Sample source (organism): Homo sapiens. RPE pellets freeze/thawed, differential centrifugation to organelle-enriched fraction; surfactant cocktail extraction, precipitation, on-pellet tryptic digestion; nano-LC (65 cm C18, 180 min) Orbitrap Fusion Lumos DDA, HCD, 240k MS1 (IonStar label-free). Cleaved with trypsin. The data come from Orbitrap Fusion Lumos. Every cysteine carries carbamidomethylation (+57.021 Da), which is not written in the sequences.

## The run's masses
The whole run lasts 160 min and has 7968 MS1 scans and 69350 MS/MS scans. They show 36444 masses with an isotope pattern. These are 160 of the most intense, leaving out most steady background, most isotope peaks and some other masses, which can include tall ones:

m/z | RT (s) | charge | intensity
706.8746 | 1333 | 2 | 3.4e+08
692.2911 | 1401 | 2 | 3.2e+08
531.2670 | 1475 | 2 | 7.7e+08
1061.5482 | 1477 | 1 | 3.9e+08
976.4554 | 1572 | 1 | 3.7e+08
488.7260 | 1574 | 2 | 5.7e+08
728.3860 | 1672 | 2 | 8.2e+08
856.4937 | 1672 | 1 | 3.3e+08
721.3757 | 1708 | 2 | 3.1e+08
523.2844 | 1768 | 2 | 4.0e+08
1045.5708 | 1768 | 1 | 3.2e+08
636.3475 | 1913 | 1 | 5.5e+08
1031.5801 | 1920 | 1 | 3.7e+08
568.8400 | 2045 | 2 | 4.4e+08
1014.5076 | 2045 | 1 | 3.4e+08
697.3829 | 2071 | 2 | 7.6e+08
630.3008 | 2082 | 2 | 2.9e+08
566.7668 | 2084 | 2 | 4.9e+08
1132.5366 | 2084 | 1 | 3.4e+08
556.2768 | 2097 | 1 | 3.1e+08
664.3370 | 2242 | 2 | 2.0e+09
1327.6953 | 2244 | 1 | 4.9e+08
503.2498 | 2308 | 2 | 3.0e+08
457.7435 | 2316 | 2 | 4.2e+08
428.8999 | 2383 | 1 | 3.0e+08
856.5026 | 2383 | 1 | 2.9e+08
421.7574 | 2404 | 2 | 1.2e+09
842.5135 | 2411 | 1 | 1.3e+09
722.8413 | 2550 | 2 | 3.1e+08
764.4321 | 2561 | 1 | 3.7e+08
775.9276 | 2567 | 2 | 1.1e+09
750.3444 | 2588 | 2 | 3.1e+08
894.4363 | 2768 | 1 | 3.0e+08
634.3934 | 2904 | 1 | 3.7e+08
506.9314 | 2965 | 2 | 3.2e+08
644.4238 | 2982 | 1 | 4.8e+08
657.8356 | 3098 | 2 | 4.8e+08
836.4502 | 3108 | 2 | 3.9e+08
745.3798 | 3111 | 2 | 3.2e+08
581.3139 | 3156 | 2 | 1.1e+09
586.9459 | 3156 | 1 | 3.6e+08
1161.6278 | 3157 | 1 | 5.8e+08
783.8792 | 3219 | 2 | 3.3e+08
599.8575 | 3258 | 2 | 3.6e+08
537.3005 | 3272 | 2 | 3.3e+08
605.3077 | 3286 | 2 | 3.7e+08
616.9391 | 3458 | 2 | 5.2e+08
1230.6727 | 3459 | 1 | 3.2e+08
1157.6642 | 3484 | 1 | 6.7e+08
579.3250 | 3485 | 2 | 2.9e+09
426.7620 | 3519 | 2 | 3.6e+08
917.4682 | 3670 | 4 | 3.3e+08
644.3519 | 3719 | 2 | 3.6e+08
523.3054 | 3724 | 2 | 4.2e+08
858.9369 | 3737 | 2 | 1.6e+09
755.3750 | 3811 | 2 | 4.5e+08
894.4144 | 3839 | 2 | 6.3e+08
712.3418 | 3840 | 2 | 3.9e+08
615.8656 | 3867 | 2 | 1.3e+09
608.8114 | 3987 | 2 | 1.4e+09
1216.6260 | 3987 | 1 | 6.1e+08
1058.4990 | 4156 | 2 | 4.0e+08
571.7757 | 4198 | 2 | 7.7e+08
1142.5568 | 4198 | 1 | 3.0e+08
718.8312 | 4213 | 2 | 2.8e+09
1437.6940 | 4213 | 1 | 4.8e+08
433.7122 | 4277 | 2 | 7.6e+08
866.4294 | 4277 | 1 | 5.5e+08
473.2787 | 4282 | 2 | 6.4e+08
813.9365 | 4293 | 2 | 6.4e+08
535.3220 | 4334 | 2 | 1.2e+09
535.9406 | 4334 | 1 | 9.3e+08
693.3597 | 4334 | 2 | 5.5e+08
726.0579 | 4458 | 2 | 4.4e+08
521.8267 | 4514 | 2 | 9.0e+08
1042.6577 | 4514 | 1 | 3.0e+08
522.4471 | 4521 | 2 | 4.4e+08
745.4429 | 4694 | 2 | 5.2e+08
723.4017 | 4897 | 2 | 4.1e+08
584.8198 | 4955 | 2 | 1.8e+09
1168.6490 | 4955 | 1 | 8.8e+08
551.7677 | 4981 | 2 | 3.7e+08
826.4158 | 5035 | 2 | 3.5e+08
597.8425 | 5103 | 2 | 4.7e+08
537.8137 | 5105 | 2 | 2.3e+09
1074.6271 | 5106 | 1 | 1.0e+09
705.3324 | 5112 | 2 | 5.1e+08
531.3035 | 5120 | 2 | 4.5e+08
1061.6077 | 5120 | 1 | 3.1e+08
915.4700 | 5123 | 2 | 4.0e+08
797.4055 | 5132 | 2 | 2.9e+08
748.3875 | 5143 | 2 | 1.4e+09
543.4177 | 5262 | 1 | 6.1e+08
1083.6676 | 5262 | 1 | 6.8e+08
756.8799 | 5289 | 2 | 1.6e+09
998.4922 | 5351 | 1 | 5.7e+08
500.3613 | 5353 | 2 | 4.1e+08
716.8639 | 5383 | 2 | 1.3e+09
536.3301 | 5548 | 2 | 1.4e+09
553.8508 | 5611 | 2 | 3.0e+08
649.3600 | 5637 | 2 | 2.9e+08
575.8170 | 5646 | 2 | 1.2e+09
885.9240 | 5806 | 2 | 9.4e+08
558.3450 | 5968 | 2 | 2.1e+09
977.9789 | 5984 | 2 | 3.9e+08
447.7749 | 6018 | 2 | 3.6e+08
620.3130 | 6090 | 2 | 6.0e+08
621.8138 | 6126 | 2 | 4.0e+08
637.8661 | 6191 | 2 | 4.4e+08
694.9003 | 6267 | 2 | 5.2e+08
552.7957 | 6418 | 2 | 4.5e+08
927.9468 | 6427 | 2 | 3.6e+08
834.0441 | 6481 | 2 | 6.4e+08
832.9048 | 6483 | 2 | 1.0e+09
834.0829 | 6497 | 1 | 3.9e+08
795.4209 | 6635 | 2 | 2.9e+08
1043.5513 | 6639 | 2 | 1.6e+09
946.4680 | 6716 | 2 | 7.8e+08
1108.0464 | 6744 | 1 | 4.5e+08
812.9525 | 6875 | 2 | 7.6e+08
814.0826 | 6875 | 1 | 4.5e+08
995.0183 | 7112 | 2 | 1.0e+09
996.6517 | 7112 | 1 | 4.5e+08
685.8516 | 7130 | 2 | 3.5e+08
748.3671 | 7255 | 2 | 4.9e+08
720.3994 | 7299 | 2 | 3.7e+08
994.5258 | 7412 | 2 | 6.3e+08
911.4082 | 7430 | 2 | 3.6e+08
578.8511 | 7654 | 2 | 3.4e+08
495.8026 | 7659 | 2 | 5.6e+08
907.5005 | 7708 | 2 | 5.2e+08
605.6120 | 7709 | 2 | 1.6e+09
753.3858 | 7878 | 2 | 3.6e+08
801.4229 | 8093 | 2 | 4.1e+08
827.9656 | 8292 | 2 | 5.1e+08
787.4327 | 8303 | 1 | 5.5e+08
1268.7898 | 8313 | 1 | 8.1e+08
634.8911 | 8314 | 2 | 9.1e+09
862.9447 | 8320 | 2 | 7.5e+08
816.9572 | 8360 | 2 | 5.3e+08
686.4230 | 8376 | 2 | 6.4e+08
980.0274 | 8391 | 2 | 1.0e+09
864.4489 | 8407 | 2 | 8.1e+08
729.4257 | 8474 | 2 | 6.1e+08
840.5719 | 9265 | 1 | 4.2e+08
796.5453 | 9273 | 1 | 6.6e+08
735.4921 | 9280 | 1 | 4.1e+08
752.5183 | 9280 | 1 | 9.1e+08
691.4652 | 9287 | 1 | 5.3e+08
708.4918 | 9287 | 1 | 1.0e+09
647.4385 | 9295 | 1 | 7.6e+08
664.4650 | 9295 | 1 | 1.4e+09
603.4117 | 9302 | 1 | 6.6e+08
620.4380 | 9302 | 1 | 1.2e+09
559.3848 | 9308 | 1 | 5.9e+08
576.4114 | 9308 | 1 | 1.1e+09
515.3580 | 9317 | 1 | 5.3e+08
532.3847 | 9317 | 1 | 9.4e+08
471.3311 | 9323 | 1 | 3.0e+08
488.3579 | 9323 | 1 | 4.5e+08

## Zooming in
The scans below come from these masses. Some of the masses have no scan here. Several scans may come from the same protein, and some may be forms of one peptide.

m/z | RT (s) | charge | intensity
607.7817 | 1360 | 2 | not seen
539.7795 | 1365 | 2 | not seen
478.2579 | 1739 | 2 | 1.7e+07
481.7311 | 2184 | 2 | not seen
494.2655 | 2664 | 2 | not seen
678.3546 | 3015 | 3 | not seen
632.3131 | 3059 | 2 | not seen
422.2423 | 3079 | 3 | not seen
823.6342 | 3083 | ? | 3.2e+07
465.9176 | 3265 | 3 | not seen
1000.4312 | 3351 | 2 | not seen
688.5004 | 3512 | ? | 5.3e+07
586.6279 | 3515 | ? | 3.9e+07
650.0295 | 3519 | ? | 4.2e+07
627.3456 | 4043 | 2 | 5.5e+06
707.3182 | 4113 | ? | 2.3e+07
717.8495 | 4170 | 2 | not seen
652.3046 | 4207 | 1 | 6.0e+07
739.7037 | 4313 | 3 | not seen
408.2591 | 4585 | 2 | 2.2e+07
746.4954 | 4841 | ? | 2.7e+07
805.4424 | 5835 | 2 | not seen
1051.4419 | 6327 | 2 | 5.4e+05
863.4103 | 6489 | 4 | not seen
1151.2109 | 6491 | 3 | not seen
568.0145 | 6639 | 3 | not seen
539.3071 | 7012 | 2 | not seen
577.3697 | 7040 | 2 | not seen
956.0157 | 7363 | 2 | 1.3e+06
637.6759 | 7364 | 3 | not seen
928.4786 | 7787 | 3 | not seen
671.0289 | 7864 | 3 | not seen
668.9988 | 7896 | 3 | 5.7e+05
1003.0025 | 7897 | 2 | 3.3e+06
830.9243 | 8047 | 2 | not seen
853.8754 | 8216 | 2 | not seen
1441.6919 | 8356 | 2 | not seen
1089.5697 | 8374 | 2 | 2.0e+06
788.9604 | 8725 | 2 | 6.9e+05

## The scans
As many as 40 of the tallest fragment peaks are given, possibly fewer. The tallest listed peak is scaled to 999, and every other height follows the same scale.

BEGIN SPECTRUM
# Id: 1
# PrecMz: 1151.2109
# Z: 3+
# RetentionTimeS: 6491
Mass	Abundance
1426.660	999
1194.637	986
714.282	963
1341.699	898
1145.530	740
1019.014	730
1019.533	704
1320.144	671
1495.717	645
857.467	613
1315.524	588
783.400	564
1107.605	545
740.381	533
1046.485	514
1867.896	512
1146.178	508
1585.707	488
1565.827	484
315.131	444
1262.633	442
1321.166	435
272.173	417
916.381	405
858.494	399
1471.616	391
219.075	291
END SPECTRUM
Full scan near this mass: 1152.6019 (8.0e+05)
Fragment assignments:
272.173 y2
857.467 y7
1107.605 y9
1194.637 y10
1341.699 y11
1565.827 y13
783.400 y13 2+
1019.014 y18 2+
1262.633 y22 2+
315.131 b3
714.282 b6
1315.524 b11
Assignment: ANEFHDVNCEVVAVSVDSHFSHLAWINTPR picked at isotope +1 0.50; alternatively ANEFHDVN(deam)CEVVAVSVDSHFSHLAWINTPR 0.35
Either deamidation, or the instrument picked a heavier isotope.

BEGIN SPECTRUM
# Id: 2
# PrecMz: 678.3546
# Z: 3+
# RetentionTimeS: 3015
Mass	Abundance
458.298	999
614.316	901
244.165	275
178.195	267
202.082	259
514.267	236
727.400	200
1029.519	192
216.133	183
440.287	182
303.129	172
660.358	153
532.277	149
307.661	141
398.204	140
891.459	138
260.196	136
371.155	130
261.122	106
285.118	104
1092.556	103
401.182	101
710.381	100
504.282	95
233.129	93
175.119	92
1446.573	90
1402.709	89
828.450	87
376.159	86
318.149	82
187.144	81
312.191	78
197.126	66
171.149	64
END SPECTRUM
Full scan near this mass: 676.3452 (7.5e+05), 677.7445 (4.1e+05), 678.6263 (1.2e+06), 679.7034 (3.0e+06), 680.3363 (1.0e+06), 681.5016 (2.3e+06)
Fragment assignments:
244.165 y2
614.316 y6
307.661 y6 2+
727.400 y7
828.450 y8
1029.519 y10
1402.709 y13
202.082 b2
303.129 b3
891.459 b8
710.381 b13 2+
285.118 b3-H2O
398.204 b4-H2O
216.133 internal SK
233.129 internal PY-CO
261.122 internal PY
312.191 internal TLP
371.155 internal PSDA
Assignment: SNTISKPYISNTLPSDAPK 0.99

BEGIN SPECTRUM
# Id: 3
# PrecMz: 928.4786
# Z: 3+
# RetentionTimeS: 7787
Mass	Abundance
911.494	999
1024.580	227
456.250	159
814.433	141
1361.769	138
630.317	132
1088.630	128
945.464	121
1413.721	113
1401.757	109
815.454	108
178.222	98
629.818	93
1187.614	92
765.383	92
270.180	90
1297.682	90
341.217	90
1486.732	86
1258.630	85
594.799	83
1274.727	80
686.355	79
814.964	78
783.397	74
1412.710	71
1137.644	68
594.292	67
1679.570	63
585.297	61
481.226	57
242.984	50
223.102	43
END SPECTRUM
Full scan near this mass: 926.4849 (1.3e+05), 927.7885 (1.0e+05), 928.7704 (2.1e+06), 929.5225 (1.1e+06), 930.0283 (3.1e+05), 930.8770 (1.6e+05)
Fragment assignments:
814.433 y7
911.494 y8
456.250 y8 2+
1024.580 y9
1137.644 y10
1297.682 y11
1412.710 y12
945.464 b10
1187.614 b12
594.292 b12 2+
1258.630 b13
629.818 b13 2+
686.355 b14 2+
1486.732 b15
585.297 b12-H2O 2+
594.799 b12 2+ M+1
630.317 b13 2+ M+1
1413.721 y12 M+1
Assignment: KDGNASGTTLLEALDCILPPTRPTDK 0.90

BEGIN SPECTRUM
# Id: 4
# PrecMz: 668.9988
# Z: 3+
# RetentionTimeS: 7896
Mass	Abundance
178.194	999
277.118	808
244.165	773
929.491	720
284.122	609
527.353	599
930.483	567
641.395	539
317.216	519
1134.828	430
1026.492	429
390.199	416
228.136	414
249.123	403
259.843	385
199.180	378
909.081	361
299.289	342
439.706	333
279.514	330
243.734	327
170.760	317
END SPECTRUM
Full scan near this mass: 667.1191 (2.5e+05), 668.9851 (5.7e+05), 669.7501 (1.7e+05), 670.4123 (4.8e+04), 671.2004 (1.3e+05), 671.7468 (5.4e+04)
Fragment assignments:
317.216 y3
527.353 y5
641.395 y6
929.491 y9
277.118 b2
390.199 b3
1026.492 y10-NH3
249.123 a2
Assignment: FELLGCELNGCANPLGLK 0.90

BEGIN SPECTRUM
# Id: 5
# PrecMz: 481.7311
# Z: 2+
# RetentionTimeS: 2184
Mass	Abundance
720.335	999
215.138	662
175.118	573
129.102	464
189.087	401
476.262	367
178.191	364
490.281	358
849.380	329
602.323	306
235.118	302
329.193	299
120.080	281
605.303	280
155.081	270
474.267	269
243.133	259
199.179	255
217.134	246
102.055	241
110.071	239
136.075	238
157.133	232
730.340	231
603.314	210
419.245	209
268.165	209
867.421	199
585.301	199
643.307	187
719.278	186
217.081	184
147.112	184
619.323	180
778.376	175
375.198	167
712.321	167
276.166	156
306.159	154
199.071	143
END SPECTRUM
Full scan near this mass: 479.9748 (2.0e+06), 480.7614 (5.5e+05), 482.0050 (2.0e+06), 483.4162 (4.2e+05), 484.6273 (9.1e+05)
Fragment assignments:
175.118 y1
329.193 y3
476.262 y4
605.303 y5
720.335 y6
849.380 y7
243.133 b2
215.138 a2
102.055 imm. E
120.080 imm. F
Assignment: LEDEFPGR 0.99

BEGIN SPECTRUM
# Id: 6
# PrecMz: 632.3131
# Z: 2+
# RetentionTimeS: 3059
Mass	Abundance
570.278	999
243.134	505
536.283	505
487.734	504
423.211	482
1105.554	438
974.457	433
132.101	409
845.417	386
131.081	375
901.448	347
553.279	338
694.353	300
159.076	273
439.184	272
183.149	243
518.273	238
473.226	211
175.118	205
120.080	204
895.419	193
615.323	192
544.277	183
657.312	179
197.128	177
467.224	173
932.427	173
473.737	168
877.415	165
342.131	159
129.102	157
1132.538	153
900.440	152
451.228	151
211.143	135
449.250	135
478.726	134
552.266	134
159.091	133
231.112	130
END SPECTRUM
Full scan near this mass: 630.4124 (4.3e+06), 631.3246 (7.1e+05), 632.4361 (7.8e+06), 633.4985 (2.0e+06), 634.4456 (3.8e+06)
Fragment assignments:
132.101 y1
473.226 y4
570.278 y5
657.312 y6
895.419 y8
1105.554 y10
553.279 y10 2+
159.076 b2
694.353 b7
1132.538 b11
243.134 y2-H2O
552.266 y5-H2O
877.415 y8-H2O
544.277 y10-H2O 2+
131.081 a2
183.149 internal PL-CO
211.143 internal PL
342.131 internal PDE
439.184 internal PPDE
449.250 internal PLTH
536.283 internal PLTHS
Assignment: ASPLTHSPPDEL 0.99

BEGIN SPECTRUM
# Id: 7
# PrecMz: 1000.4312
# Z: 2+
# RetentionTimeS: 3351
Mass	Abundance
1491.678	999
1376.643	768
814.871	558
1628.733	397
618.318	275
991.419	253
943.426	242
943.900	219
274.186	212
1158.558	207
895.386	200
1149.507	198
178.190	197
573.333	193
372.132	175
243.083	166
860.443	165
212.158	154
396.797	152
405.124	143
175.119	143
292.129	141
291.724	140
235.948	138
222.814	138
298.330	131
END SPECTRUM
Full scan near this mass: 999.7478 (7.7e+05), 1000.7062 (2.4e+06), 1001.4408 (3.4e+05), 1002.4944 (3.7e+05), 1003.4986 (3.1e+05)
Fragment assignments:
175.119 y1
274.186 y2
618.318 y5
860.443 y7
1149.507 y9
1376.643 y12
1491.678 y13
1628.733 y14
814.871 y14 2+
372.132 b3
991.419 prec-H2O 2+
Assignment: NPCHN(deam)GGLCEEISQEVR 0.99

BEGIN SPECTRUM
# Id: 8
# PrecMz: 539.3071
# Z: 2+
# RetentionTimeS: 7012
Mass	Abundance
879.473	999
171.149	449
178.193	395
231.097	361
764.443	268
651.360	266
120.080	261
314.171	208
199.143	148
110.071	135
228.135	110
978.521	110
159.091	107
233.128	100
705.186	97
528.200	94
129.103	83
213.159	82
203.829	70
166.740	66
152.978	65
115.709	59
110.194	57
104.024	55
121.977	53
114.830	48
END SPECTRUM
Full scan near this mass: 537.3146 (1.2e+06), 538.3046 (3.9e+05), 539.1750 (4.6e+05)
Fragment assignments:
651.360 y4
764.443 y5
879.473 y6
199.143 b2
314.171 b3
171.149 a2
159.091 imm. W
Assignment: VVDLLYWR(me) 0.85

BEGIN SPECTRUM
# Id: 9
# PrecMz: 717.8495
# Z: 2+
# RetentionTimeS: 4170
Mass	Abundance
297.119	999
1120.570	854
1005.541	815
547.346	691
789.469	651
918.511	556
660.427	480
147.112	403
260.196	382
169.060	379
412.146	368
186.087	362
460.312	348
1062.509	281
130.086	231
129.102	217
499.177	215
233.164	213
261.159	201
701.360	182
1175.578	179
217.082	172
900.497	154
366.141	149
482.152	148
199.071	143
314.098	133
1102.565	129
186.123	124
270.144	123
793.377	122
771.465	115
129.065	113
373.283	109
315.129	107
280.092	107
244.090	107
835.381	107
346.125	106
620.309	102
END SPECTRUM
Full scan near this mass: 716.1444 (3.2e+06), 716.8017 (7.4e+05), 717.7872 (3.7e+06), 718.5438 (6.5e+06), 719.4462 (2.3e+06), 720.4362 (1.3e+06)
Fragment assignments:
147.112 y1
260.196 y2
373.283 y3
460.312 y4
547.346 y5
660.427 y6
789.469 y7
918.511 y8
1005.541 y9
1120.570 y10
315.129 b3
129.102 y1-H2O
130.086 y1-NH3
771.465 y7-H2O
900.497 y8-H2O
1102.565 y10-H2O
169.060 b2-H2O
297.119 b3-H2O
412.146 b4-H2O
499.177 b5-H2O
186.087 internal GQ
199.071 internal SE-H2O
217.082 internal SE
244.090 internal QD
346.125 internal SEE
Assignment: EGQDSEELSSLIK 0.99

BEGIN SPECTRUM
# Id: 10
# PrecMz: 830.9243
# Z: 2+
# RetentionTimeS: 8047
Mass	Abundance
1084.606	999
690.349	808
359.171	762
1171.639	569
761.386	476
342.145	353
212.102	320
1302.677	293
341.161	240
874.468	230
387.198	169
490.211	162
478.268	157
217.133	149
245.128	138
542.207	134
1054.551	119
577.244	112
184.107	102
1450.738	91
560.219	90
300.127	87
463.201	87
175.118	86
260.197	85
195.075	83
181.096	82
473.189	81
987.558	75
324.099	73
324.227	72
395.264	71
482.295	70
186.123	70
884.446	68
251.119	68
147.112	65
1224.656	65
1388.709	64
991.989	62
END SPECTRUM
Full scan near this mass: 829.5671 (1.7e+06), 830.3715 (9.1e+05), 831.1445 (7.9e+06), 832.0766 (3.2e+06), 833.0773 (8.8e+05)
Fragment assignments:
147.112 y1
260.197 y2
478.268 y4
690.349 y6
761.386 y7
874.468 y8
987.558 y9
1084.606 y10
1171.639 y11
1302.677 y12
212.102 b2
359.171 b3
490.211 b4
577.244 b5
195.075 b2-NH3
341.161 b3-H2O
342.145 b3-NH3
473.189 b4-NH3
560.219 b5-NH3
184.107 a2
217.133 internal PF-CO
245.128 internal PF
324.227 internal PLL
395.264 internal PLLA
463.201 internal PFMS
Assignment: NPFMSPLLAPDSMLK 0.99

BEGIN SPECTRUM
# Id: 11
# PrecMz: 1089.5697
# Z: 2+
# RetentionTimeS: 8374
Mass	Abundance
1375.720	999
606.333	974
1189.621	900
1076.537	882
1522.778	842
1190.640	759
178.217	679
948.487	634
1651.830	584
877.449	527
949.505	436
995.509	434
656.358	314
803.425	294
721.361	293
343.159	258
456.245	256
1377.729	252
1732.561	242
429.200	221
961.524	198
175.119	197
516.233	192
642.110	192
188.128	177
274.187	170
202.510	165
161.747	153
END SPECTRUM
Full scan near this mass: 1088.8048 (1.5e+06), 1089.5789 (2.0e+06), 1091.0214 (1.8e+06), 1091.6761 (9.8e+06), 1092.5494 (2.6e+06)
Fragment assignments:
175.119 y1
274.187 y2
606.333 y5
721.361 y6
877.449 y8
948.487 y9
1076.537 y10
1189.621 y11
1375.720 y12
1522.778 y13
1651.830 y14
656.358 b6
803.425 b7
343.159 internal AGVD
429.200 internal DALE
Assignment: VKDALEFWLQAGVDGFQVR 0.99

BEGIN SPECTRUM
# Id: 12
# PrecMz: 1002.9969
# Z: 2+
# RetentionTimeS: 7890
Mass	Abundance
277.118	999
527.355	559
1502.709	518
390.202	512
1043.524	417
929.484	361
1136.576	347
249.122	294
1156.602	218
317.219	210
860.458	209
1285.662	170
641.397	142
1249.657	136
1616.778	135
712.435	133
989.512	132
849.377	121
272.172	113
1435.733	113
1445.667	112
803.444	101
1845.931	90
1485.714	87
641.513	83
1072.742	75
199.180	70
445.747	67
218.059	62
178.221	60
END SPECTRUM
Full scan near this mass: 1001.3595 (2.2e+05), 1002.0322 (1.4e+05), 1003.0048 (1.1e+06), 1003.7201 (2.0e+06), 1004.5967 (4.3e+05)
Same neutral mass as scan 4, in a different charge state and at about the same time. The peaks in common include that scan's b2, b3, y3, y5, y6 and y9.
Fragment assignments:
317.219 y3
527.355 y5
641.397 y6
712.435 y7
929.484 y9
1043.524 y10
1156.602 y11
1285.662 y12
1502.709 y14
277.118 b2
390.202 b3
849.377 b7
249.122 a2
218.059 internal GC
Assignment: FELLGCELNGCANPLGLK 0.99

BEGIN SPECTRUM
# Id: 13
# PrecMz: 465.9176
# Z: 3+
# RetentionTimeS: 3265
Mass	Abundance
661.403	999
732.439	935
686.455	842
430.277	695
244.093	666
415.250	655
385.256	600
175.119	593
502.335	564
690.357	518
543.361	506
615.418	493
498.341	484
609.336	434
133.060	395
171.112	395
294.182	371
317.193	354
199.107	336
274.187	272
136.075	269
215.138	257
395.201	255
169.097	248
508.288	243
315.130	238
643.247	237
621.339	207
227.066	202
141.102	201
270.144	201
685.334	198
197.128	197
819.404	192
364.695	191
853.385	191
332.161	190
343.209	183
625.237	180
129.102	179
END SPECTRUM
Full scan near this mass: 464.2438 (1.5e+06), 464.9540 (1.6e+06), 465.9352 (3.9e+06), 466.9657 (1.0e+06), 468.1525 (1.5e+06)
Fragment assignments:
175.119 y1
317.193 y3
430.277 y4
543.361 y5
643.247 b6
853.385 b8
625.237 b6-H2O
Assignment: MHDGTTPLILAAR 0.90
Probable second peptide in the scan: TPAYIPIR/2 at m/z 465.77, with b2 199.107, b3 270.144, y3 385.256, y4 498.341, y5 661.403, y6 732.439

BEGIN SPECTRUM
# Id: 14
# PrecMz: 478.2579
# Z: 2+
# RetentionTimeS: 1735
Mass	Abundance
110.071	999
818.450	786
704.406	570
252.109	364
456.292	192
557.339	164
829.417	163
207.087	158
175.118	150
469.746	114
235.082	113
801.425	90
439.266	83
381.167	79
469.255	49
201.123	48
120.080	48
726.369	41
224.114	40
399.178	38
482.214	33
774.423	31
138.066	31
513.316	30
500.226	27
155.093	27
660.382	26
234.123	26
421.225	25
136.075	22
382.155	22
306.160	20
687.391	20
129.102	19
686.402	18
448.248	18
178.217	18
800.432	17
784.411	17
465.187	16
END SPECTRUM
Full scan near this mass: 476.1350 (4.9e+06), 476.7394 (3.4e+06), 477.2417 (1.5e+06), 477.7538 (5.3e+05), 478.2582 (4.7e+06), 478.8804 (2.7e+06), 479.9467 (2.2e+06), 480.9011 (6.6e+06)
Fragment assignments:
175.118 y1
456.292 y4
557.339 y5
704.406 y6
818.450 y7
252.109 b2
399.178 b3
500.226 b4
439.266 y4-NH3
686.402 y6-H2O
801.425 y7-NH3
235.082 b2-NH3
381.167 b3-H2O
482.214 b4-H2O
224.114 a2
469.255 prec-H2O 2+
469.746 prec-NH3 2+
110.071 imm. H
120.080 imm. F
Assignment: HNFTPLAR 0.99

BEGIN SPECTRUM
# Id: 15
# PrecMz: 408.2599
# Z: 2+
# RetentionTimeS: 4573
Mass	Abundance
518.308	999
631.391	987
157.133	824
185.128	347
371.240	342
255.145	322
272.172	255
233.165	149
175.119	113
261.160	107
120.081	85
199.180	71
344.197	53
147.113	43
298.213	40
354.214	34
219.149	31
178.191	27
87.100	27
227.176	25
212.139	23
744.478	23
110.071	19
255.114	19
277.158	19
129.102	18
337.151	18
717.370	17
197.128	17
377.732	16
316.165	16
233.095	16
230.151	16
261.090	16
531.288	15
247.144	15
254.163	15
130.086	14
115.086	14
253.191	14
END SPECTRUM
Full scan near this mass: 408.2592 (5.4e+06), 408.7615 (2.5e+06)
Fragment assignments:
175.119 y1
272.172 y2
371.240 y3
518.308 y4
631.391 y5
744.478 y6
185.128 b2
298.213 b3
254.163 y2-H2O
255.145 y2-NH3
354.214 y3-NH3
157.133 a2
197.128 internal VP
199.180 internal LL-CO
219.149 internal FV-CO
227.176 internal LL
233.165 internal LF-CO
247.144 internal FV
261.160 internal LF
344.197 internal FVP
120.081 imm. F
Assignment: ALLFVPR 0.90; alternatively AILFVPR 0.05
Leucine and isoleucine cannot be told apart here.

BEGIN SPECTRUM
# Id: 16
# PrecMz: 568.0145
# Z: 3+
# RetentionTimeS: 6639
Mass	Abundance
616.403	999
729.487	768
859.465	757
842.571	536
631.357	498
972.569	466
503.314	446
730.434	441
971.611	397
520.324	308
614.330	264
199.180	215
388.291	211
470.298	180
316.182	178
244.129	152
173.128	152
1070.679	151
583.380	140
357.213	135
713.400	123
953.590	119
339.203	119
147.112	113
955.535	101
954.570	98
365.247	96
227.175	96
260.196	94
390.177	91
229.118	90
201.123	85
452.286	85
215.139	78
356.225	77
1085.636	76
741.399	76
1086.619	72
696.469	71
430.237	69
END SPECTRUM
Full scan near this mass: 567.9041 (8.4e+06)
Fragment assignments:
147.112 y1
260.196 y2
388.291 y3
503.314 y4
616.403 y5
729.487 y6
365.247 y6 2+
842.571 y7
971.611 y8
1070.679 y9
356.225 b3
631.357 b5
316.182 b5 2+
859.465 b7
430.237 b7 2+
1085.636 b9
339.203 b3-NH3
614.330 b5-NH3
713.400 b6-NH3
199.180 internal LL-CO
201.123 internal VE-CO
227.175 internal LL
229.118 internal VE
244.129 internal DK
357.213 internal LDK
390.177 internal NFQ
470.298 internal LLDK
Assignment: KLNFQVELLLDKLK picked at isotope +1 0.90

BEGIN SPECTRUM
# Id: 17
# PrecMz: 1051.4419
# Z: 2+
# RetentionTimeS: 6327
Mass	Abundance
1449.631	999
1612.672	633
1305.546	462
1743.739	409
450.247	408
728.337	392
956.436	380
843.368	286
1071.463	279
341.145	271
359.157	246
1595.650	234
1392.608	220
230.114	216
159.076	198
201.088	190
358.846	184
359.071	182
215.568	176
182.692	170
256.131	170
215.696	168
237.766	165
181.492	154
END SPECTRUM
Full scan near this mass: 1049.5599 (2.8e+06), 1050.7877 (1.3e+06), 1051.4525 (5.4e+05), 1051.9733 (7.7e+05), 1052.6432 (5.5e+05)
Fragment assignments:
450.247 y3
728.337 y5
843.368 y6
1392.608 y11
1449.631 y12
1743.739 y14
159.076 b2
230.114 b3
359.157 b4
1595.650 y13-NH3
341.145 b4-H2O
201.088 internal AE
Assignment: SAAEMYGSSFDLDYDFQR 0.99

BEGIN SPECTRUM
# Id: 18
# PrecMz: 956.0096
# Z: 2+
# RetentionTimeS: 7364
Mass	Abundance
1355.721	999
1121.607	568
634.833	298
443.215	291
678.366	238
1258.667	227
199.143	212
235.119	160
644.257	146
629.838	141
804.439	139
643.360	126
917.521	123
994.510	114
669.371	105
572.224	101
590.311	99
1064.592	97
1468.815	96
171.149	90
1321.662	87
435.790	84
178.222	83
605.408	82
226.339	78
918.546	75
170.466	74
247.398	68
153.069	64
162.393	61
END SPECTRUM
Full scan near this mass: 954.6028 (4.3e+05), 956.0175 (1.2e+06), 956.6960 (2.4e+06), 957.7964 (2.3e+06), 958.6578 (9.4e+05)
Fragment assignments:
590.311 y5
804.439 y7
917.521 y8
1064.592 y9
1121.607 y10
1258.667 y11
629.838 y11 2+
1355.721 y12
678.366 y12 2+
1468.815 y13
199.143 b2
443.215 b4
994.510 b9
669.371 y12-H2O 2+
171.149 a2
235.119 internal PH
Assignment: VVEDLPHGFLTLAALCR 0.99

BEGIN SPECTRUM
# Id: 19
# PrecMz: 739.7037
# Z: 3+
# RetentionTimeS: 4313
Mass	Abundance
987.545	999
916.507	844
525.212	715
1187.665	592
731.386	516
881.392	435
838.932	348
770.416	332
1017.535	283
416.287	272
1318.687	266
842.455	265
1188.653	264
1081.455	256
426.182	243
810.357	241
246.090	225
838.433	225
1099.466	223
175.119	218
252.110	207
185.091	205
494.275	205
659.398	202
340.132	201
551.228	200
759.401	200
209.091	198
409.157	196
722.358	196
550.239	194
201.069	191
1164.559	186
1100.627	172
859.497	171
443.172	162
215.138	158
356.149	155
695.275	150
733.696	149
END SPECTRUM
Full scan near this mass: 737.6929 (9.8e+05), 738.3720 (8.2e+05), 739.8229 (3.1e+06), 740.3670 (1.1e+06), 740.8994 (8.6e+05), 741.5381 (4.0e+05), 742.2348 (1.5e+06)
Fragment assignments:
416.287 y4
659.398 y6
859.497 y8
916.507 y9
987.545 y10
494.275 y10 2+
1100.627 y11
1187.665 y12
1318.687 y13
759.401 y16 2+
838.433 y18 2+
842.455 y8-NH3
209.091 b2-NH3
340.132 b3-NH3
525.212 b5-NH3
810.357 b9-H2O
881.392 b10-H2O
1099.466 b12-H2O
733.696 prec-H2O 3+
246.090 internal MN
838.932 y18 2+ M+1
Assignment: QPMNAASGAAMSLAGAEKN(deam)GLVK 0.90

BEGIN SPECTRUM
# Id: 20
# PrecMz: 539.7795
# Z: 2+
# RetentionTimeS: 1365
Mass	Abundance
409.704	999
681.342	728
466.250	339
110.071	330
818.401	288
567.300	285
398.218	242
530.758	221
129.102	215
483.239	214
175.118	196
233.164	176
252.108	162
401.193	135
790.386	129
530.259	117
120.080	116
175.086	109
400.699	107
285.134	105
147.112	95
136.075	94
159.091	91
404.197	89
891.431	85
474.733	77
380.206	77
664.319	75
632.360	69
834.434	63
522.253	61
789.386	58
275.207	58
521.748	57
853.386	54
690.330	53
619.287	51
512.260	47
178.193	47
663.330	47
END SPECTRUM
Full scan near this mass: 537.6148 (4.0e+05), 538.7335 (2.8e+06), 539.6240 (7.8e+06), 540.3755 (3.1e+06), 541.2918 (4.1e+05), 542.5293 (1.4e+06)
Fragment assignments:
175.118 y1
466.250 y4
567.300 y5
681.342 y6
818.401 y7
409.704 y7 2+
483.239 y8 2+
398.218 b3
512.260 b4
663.330 y6-H2O
664.319 y6-NH3
400.699 y7-H2O 2+
401.193 y7-NH3 2+
380.206 b3-H2O
233.164 a2
252.108 internal HN
285.134 internal FH
110.071 imm. H
120.080 imm. F
Assignment: LFHNTPGHR 0.99

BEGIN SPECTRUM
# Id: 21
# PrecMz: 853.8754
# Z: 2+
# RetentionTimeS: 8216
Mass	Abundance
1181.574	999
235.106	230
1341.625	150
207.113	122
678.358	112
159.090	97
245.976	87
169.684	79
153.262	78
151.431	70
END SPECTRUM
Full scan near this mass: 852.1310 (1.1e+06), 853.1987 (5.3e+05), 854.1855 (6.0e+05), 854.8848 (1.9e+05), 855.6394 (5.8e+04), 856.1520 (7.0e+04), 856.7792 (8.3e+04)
Fragment assignments:
678.358 y6
1181.574 y10
1341.625 y11
235.106 b2
207.113 a2
Assignment: AYMCPFMQFIEGGR 0.90

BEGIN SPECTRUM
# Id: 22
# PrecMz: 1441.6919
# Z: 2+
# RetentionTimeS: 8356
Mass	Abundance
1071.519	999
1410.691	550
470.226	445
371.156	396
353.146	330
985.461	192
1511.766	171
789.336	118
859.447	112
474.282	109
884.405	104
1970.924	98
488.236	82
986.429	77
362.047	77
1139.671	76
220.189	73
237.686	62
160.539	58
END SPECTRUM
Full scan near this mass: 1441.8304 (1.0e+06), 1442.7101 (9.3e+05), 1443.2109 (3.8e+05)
Fragment assignments:
474.282 y3
859.447 y7
1071.519 y9
1410.691 y12
1511.766 y13
985.461 y18 2+
488.236 b5
371.156 b4-H2O
470.226 b5-H2O
Assignment: (ac)-ASSTVPVSAAGSANETPEIPDNVGDWLR 0.90

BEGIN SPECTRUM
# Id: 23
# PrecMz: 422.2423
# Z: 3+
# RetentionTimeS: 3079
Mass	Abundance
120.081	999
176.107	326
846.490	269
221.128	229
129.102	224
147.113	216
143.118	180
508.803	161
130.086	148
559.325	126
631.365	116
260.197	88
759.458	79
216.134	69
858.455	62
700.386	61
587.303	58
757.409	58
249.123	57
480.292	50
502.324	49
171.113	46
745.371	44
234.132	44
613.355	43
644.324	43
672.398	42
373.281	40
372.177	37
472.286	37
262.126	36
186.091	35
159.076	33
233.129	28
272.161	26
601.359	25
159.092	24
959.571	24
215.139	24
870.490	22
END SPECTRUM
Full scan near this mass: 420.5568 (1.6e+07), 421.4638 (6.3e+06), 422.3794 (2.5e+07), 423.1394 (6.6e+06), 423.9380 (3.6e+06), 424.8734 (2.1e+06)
Fragment assignments:
147.113 y1
260.197 y2
373.281 y3
502.324 y4
631.365 y5
759.458 y6
846.490 y7
959.571 y8
480.292 y8 2+
508.803 y9 2+
559.325 y10 2+
249.123 b2
129.102 y1-H2O
130.086 y1-NH3
613.355 y5-H2O
221.128 a2
143.118 internal GL-CO
159.076 internal TG
171.113 internal GL
216.134 internal SK
272.161 internal TGL
372.177 internal EEL
120.081 imm. F
Assignment: FTGLSKEELLK 0.99

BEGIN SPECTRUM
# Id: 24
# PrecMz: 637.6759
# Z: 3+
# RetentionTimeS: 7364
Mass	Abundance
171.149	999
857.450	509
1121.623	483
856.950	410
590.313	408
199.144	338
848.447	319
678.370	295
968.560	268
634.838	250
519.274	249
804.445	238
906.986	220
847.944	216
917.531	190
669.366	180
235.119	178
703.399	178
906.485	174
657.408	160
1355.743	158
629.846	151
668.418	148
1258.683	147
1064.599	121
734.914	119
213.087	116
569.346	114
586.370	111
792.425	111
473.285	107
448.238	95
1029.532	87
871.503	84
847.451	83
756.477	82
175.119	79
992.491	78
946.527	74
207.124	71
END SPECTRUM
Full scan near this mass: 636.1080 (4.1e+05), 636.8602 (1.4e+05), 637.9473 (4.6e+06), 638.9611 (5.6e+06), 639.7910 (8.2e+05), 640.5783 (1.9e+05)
Same neutral mass as scan 18, at another charge and at about the same time. The peaks in common include that scan's y7, y8, y9, y10, y11, y11 2+, y12 and y12 2+.
Fragment assignments:
175.119 y1
448.238 y3
519.274 y4
590.313 y5
703.399 y6
804.445 y7
917.531 y8
1064.599 y9
1121.623 y10
1258.683 y11
629.846 y11 2+
1355.743 y12
678.370 y12 2+
734.914 y13 2+
792.425 y14 2+
856.950 y15 2+
906.485 y16 2+
199.144 b2
669.366 y12-H2O 2+
847.944 y15-H2O 2+
171.149 a2
207.124 internal PH-CO
235.119 internal PH
848.447 y15-H2O 2+ M+1
857.450 y15 2+ M+1
906.986 y16 2+ M+1
Assignment: VVEDLPHGFLTLAALCR 0.99

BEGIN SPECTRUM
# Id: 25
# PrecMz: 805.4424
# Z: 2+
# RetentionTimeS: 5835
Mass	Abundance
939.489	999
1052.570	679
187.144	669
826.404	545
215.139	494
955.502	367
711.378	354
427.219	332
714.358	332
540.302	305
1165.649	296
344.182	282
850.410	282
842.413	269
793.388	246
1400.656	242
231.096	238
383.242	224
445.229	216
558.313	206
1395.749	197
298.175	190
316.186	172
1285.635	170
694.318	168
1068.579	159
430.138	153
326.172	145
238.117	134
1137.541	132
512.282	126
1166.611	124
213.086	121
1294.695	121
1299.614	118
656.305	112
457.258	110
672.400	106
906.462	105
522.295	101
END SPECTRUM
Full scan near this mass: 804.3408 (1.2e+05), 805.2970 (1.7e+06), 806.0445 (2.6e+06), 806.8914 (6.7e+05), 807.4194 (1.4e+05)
Fragment assignments:
383.242 y3
512.282 y4
711.378 y6
826.404 y7
939.489 y8
1052.570 y9
1165.649 y10
1294.695 y11
1395.749 y12
215.139 b2
316.186 b3
445.229 b4
558.313 b5
298.175 b3-H2O
427.219 b4-H2O
540.302 b5-H2O
187.144 a2
213.086 internal TE-H2O
231.096 internal TE
344.182 internal LTE
Assignment: TLTELILDAQEHVK 0.99
Probable second peptide in the scan: LPDGCLLQGTFYAR/2 at m/z 805.90, with b3 326.172, b6 656.305, y6 714.358, y7 842.413, y8 955.502, y9 1068.579, y11 1285.635, y12 1400.656

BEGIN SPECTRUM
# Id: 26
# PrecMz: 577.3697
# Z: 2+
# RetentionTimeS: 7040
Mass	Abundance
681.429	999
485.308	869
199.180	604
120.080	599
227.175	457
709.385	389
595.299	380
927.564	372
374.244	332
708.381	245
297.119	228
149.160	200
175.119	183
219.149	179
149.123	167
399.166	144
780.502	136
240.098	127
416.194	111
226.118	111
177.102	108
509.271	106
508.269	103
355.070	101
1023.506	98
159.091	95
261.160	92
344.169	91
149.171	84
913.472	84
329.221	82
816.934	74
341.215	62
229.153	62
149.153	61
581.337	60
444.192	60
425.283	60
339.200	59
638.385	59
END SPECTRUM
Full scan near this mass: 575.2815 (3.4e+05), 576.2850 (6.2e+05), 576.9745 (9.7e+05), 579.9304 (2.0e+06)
Fragment assignments:
485.308 y4
681.429 y6
341.215 y6 2+
780.502 y7
927.564 y8
227.175 b2
374.244 b3
199.180 a2
226.118 internal PQ
261.160 internal IF
339.200 internal PQL
120.080 imm. F
Assignment: IIFVPVPQLK 0.70

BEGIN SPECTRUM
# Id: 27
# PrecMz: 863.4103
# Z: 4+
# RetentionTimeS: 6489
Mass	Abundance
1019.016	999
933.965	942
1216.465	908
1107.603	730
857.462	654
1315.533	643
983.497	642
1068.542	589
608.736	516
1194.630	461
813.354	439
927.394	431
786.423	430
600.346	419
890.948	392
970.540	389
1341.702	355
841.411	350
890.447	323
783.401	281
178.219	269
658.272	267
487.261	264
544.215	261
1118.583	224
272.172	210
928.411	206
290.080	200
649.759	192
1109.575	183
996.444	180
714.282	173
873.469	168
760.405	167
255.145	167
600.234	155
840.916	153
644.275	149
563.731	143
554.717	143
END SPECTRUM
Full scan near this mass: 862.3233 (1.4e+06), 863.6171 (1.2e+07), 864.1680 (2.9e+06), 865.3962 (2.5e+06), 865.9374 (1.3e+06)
Fragment assignments:
272.172 y2
487.261 y4
600.346 y5
786.423 y6
857.462 y7
970.540 y8
1107.603 y9
1194.630 y10
1341.702 y11
783.401 y13 2+
840.916 y14 2+
890.447 y15 2+
933.965 y16 2+
983.497 y17 2+
1019.016 y18 2+
1068.542 y19 2+
714.282 b6
813.354 b7
927.394 b8
544.215 b9 2+
1216.465 b10
608.736 b10 2+
1315.533 b11
658.272 b11 2+
255.145 y2-NH3
1109.575 y20-NH3 2+
649.759 b11-NH3 2+
290.080 internal CE
890.948 y15 2+ M+1
Assignment: ANEFHDVNCEVVAVSVDSHFSHLAWINTPR 0.99

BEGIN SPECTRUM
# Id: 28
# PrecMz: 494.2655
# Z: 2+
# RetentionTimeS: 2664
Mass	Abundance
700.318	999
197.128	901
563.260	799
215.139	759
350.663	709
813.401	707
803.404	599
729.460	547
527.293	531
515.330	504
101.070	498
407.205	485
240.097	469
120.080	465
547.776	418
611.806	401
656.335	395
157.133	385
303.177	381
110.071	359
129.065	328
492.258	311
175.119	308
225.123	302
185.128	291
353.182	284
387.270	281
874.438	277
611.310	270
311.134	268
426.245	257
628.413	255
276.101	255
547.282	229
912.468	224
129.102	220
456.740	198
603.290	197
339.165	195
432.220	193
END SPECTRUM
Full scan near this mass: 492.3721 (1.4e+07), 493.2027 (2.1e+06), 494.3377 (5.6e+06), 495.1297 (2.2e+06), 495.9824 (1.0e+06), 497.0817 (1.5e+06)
Fragment assignments:
175.119 y1
426.245 y4
527.293 y5
656.335 y6
803.404 y7
874.438 y8
185.128 b2
157.133 a2
353.182 internal TGPP
120.080 imm. F
Assignment: LAFETGPPR 0.99
Probable second peptide in the scan: ELQQAVLHMEQR/3 at m/z 494.59, with y2 303.177, y3 432.220, y4 563.260, y5 700.318, y6 813.401, y7 912.468

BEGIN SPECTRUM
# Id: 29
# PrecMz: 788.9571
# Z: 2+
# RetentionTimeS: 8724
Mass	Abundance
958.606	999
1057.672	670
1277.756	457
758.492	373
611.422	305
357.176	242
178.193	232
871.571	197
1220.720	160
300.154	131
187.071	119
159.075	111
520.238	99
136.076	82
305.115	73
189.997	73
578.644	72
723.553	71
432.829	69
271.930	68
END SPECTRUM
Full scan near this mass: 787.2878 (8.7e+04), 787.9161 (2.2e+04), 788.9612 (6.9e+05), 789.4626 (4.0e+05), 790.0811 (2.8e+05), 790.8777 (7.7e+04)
Fragment assignments:
611.422 y5
758.492 y6
871.571 y7
958.606 y8
1057.672 y9
1277.756 y11
187.071 b2
300.154 b3
357.176 b4
520.238 b5
159.075 a2
136.076 imm. Y
Assignment: DALGYVSLFPLLLR 0.99

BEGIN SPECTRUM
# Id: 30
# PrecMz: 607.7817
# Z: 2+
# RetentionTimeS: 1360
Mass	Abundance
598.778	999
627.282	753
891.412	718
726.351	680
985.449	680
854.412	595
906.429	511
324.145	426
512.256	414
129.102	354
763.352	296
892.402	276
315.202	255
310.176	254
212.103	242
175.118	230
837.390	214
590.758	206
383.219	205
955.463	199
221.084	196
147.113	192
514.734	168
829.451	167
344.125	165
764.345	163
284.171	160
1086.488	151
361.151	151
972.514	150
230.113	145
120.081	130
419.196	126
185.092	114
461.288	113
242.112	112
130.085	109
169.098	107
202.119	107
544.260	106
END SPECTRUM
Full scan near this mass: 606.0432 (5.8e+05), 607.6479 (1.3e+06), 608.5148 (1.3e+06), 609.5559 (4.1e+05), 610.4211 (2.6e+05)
Fragment assignments:
175.118 y1
383.219 y3
512.256 y4
627.282 y5
726.351 y6
854.412 y7
985.449 y8
1086.488 y9
230.113 b2
361.151 b3
837.390 y7-NH3
419.196 y7-NH3 2+
212.103 b2-H2O
344.125 b3-NH3
202.119 a2
598.778 prec-H2O 2+
Assignment: QTMQVDEHAR 0.99

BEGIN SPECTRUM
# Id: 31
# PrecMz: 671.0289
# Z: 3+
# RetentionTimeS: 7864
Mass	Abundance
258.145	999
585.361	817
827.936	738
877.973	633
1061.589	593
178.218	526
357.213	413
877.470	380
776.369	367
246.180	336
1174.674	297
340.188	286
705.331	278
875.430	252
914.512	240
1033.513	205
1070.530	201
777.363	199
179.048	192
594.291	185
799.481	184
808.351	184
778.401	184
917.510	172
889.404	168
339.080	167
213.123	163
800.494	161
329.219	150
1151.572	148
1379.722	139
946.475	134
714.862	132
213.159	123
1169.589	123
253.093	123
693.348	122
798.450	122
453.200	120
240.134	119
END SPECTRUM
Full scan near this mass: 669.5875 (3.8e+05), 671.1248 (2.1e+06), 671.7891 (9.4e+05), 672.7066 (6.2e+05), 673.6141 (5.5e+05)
Fragment assignments:
246.180 y2
585.361 y5
799.481 y7
914.512 y8
1061.589 y9
1174.674 y10
778.401 y13 2+
827.936 y14 2+
877.470 y15 2+
258.145 b3
357.213 b4
240.134 b3-H2O
329.219 a4
213.159 internal LV
253.093 internal DH
340.188 internal PLE
877.973 y15 2+ M+1
Assignment: SGLVVEDHLFDTLPLEVK 0.99

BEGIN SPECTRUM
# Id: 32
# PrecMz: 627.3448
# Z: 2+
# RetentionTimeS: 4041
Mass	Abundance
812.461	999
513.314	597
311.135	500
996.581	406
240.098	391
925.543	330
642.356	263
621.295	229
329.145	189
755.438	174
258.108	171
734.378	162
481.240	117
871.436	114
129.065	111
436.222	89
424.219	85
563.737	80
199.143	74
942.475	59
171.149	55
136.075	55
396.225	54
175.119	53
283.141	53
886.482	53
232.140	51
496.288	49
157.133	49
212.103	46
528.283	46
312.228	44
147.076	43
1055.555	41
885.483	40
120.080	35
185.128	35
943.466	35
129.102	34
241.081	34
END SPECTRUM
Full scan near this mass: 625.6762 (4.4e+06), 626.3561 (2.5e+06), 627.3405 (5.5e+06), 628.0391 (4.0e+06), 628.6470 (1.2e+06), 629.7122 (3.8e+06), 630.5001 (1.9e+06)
Fragment assignments:
175.119 y1
232.140 y2
513.314 y5
642.356 y6
755.438 y7
812.461 y8
925.543 y9
996.581 y10
258.108 b2
329.145 b3
496.288 y5-NH3
240.098 b2-H2O
241.081 b2-NH3
311.135 b3-H2O
424.219 b4-H2O
481.240 b5-H2O
157.133 internal AL-CO
185.128 internal AL
Assignment: EQALGLEPALGR 0.99

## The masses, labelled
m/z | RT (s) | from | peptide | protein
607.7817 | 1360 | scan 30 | QTMQVDEHAR | ACAA2
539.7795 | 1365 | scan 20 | LFHNTPGHR | TBL2
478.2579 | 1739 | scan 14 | HNFTPLAR | ACAA2
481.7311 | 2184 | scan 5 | LEDEFPGR | SELENOW
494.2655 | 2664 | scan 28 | LAFETGPPR | NOTCH1
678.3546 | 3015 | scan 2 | SNTISKPYISNTLPSDAPK | COBLL1
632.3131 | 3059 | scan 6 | ASPLTHSPPDEL | CNPY3
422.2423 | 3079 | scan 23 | FTGLSKEELLK | SLC3A2
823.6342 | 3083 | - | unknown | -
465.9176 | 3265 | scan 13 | MHDGTTPLILAAR | NOTCH1
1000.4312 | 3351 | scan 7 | NPCHN(deam)GGLCEEISQEVR | MFGE8
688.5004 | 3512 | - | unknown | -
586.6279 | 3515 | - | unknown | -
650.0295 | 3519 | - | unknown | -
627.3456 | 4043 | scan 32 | EQALGLEPALGR | LIPE
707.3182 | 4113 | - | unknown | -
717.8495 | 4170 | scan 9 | EGQDSEELSSLIK | LIPE
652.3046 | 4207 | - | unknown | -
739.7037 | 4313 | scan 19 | QPMNAASGAAMSLAGAEKN(deam)GLVK | SLC3A2
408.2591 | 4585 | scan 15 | ALLFVPR | HSP90AA1 (or a close relative)
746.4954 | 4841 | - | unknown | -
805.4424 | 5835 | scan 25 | TLTELILDAQEHVK | UBTF
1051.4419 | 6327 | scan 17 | SAAEMYGSSFDLDYDFQR | a variant or close relative of HNRNPC
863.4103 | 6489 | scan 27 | ANEFHDVNCEVVAVSVDSHFSHLAWINTPR | PRDX3
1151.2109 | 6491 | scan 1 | ANEFHDVNCEVVAVSVDSHFSHLAWINTPR picked at isotope +1 (uncertain) | PRDX3
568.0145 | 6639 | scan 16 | KLNFQVELLLDKLK picked at isotope +1 | ITGAV
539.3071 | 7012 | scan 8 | VVDLLYWR(me) | RTN4
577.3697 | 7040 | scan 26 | IIFVPVPQLK (uncertain) | RPS7, if the peptide is right
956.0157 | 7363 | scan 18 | VVEDLPHGFLTLAALCR | LIPE
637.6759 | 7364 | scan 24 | VVEDLPHGFLTLAALCR | LIPE
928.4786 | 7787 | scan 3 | KDGNASGTTLLEALDCILPPTRPTDK | EEF1A1 (or a close relative)
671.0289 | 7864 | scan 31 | SGLVVEDHLFDTLPLEVK | LRRC8D
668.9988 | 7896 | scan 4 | FELLGCELNGCANPLGLK | MFGE8
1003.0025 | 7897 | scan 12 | FELLGCELNGCANPLGLK | MFGE8
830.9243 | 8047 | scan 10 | NPFMSPLLAPDSMLK | LIPE
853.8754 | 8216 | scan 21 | AYMCPFMQFIEGGR | SEC24C (or a close relative)
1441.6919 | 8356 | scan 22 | (ac)-ASSTVPVSAAGSANETPEIPDNVGDWLR | TOMM6
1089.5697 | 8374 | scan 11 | VKDALEFWLQAGVDGFQVR | SLC3A2
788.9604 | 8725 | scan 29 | DALGYVSLFPLLLR | MOGS

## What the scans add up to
- Scans 4, 7 and 12: 2 peptides of Lactadherin (MFGE8, Q08431). These scans cover residues 30-46 and 220-237 of its 387 residues.
- Scans 9, 10, 18, 24 and 32: 4 peptides of Hormone-sensitive lipase (LIPE, Q05469). These scans cover residues 343-354, 612-624, 967-981 and 1018-1034 of its 1076 residues.
- Scans 11, 19 and 23: 3 peptides of Amino acid transporter heavy chain SLC3A2 (SLC3A2, P08195). These scans cover residues 123-145, 161-171 and 330-348 of its 630 residues.
- Scans 13 and 28: 2 peptides of Neurogenic locus notch homolog protein 1 (NOTCH1, P46531). These scans cover residues 1992-2004 and 2264-2272 of its 2555 residues.
- Scans 14 and 30: 2 peptides of 3-ketoacyl-CoA thiolase, mitochondrial (ACAA2, P42765). These scans cover residues 215-224 and 271-278 of its 397 residues.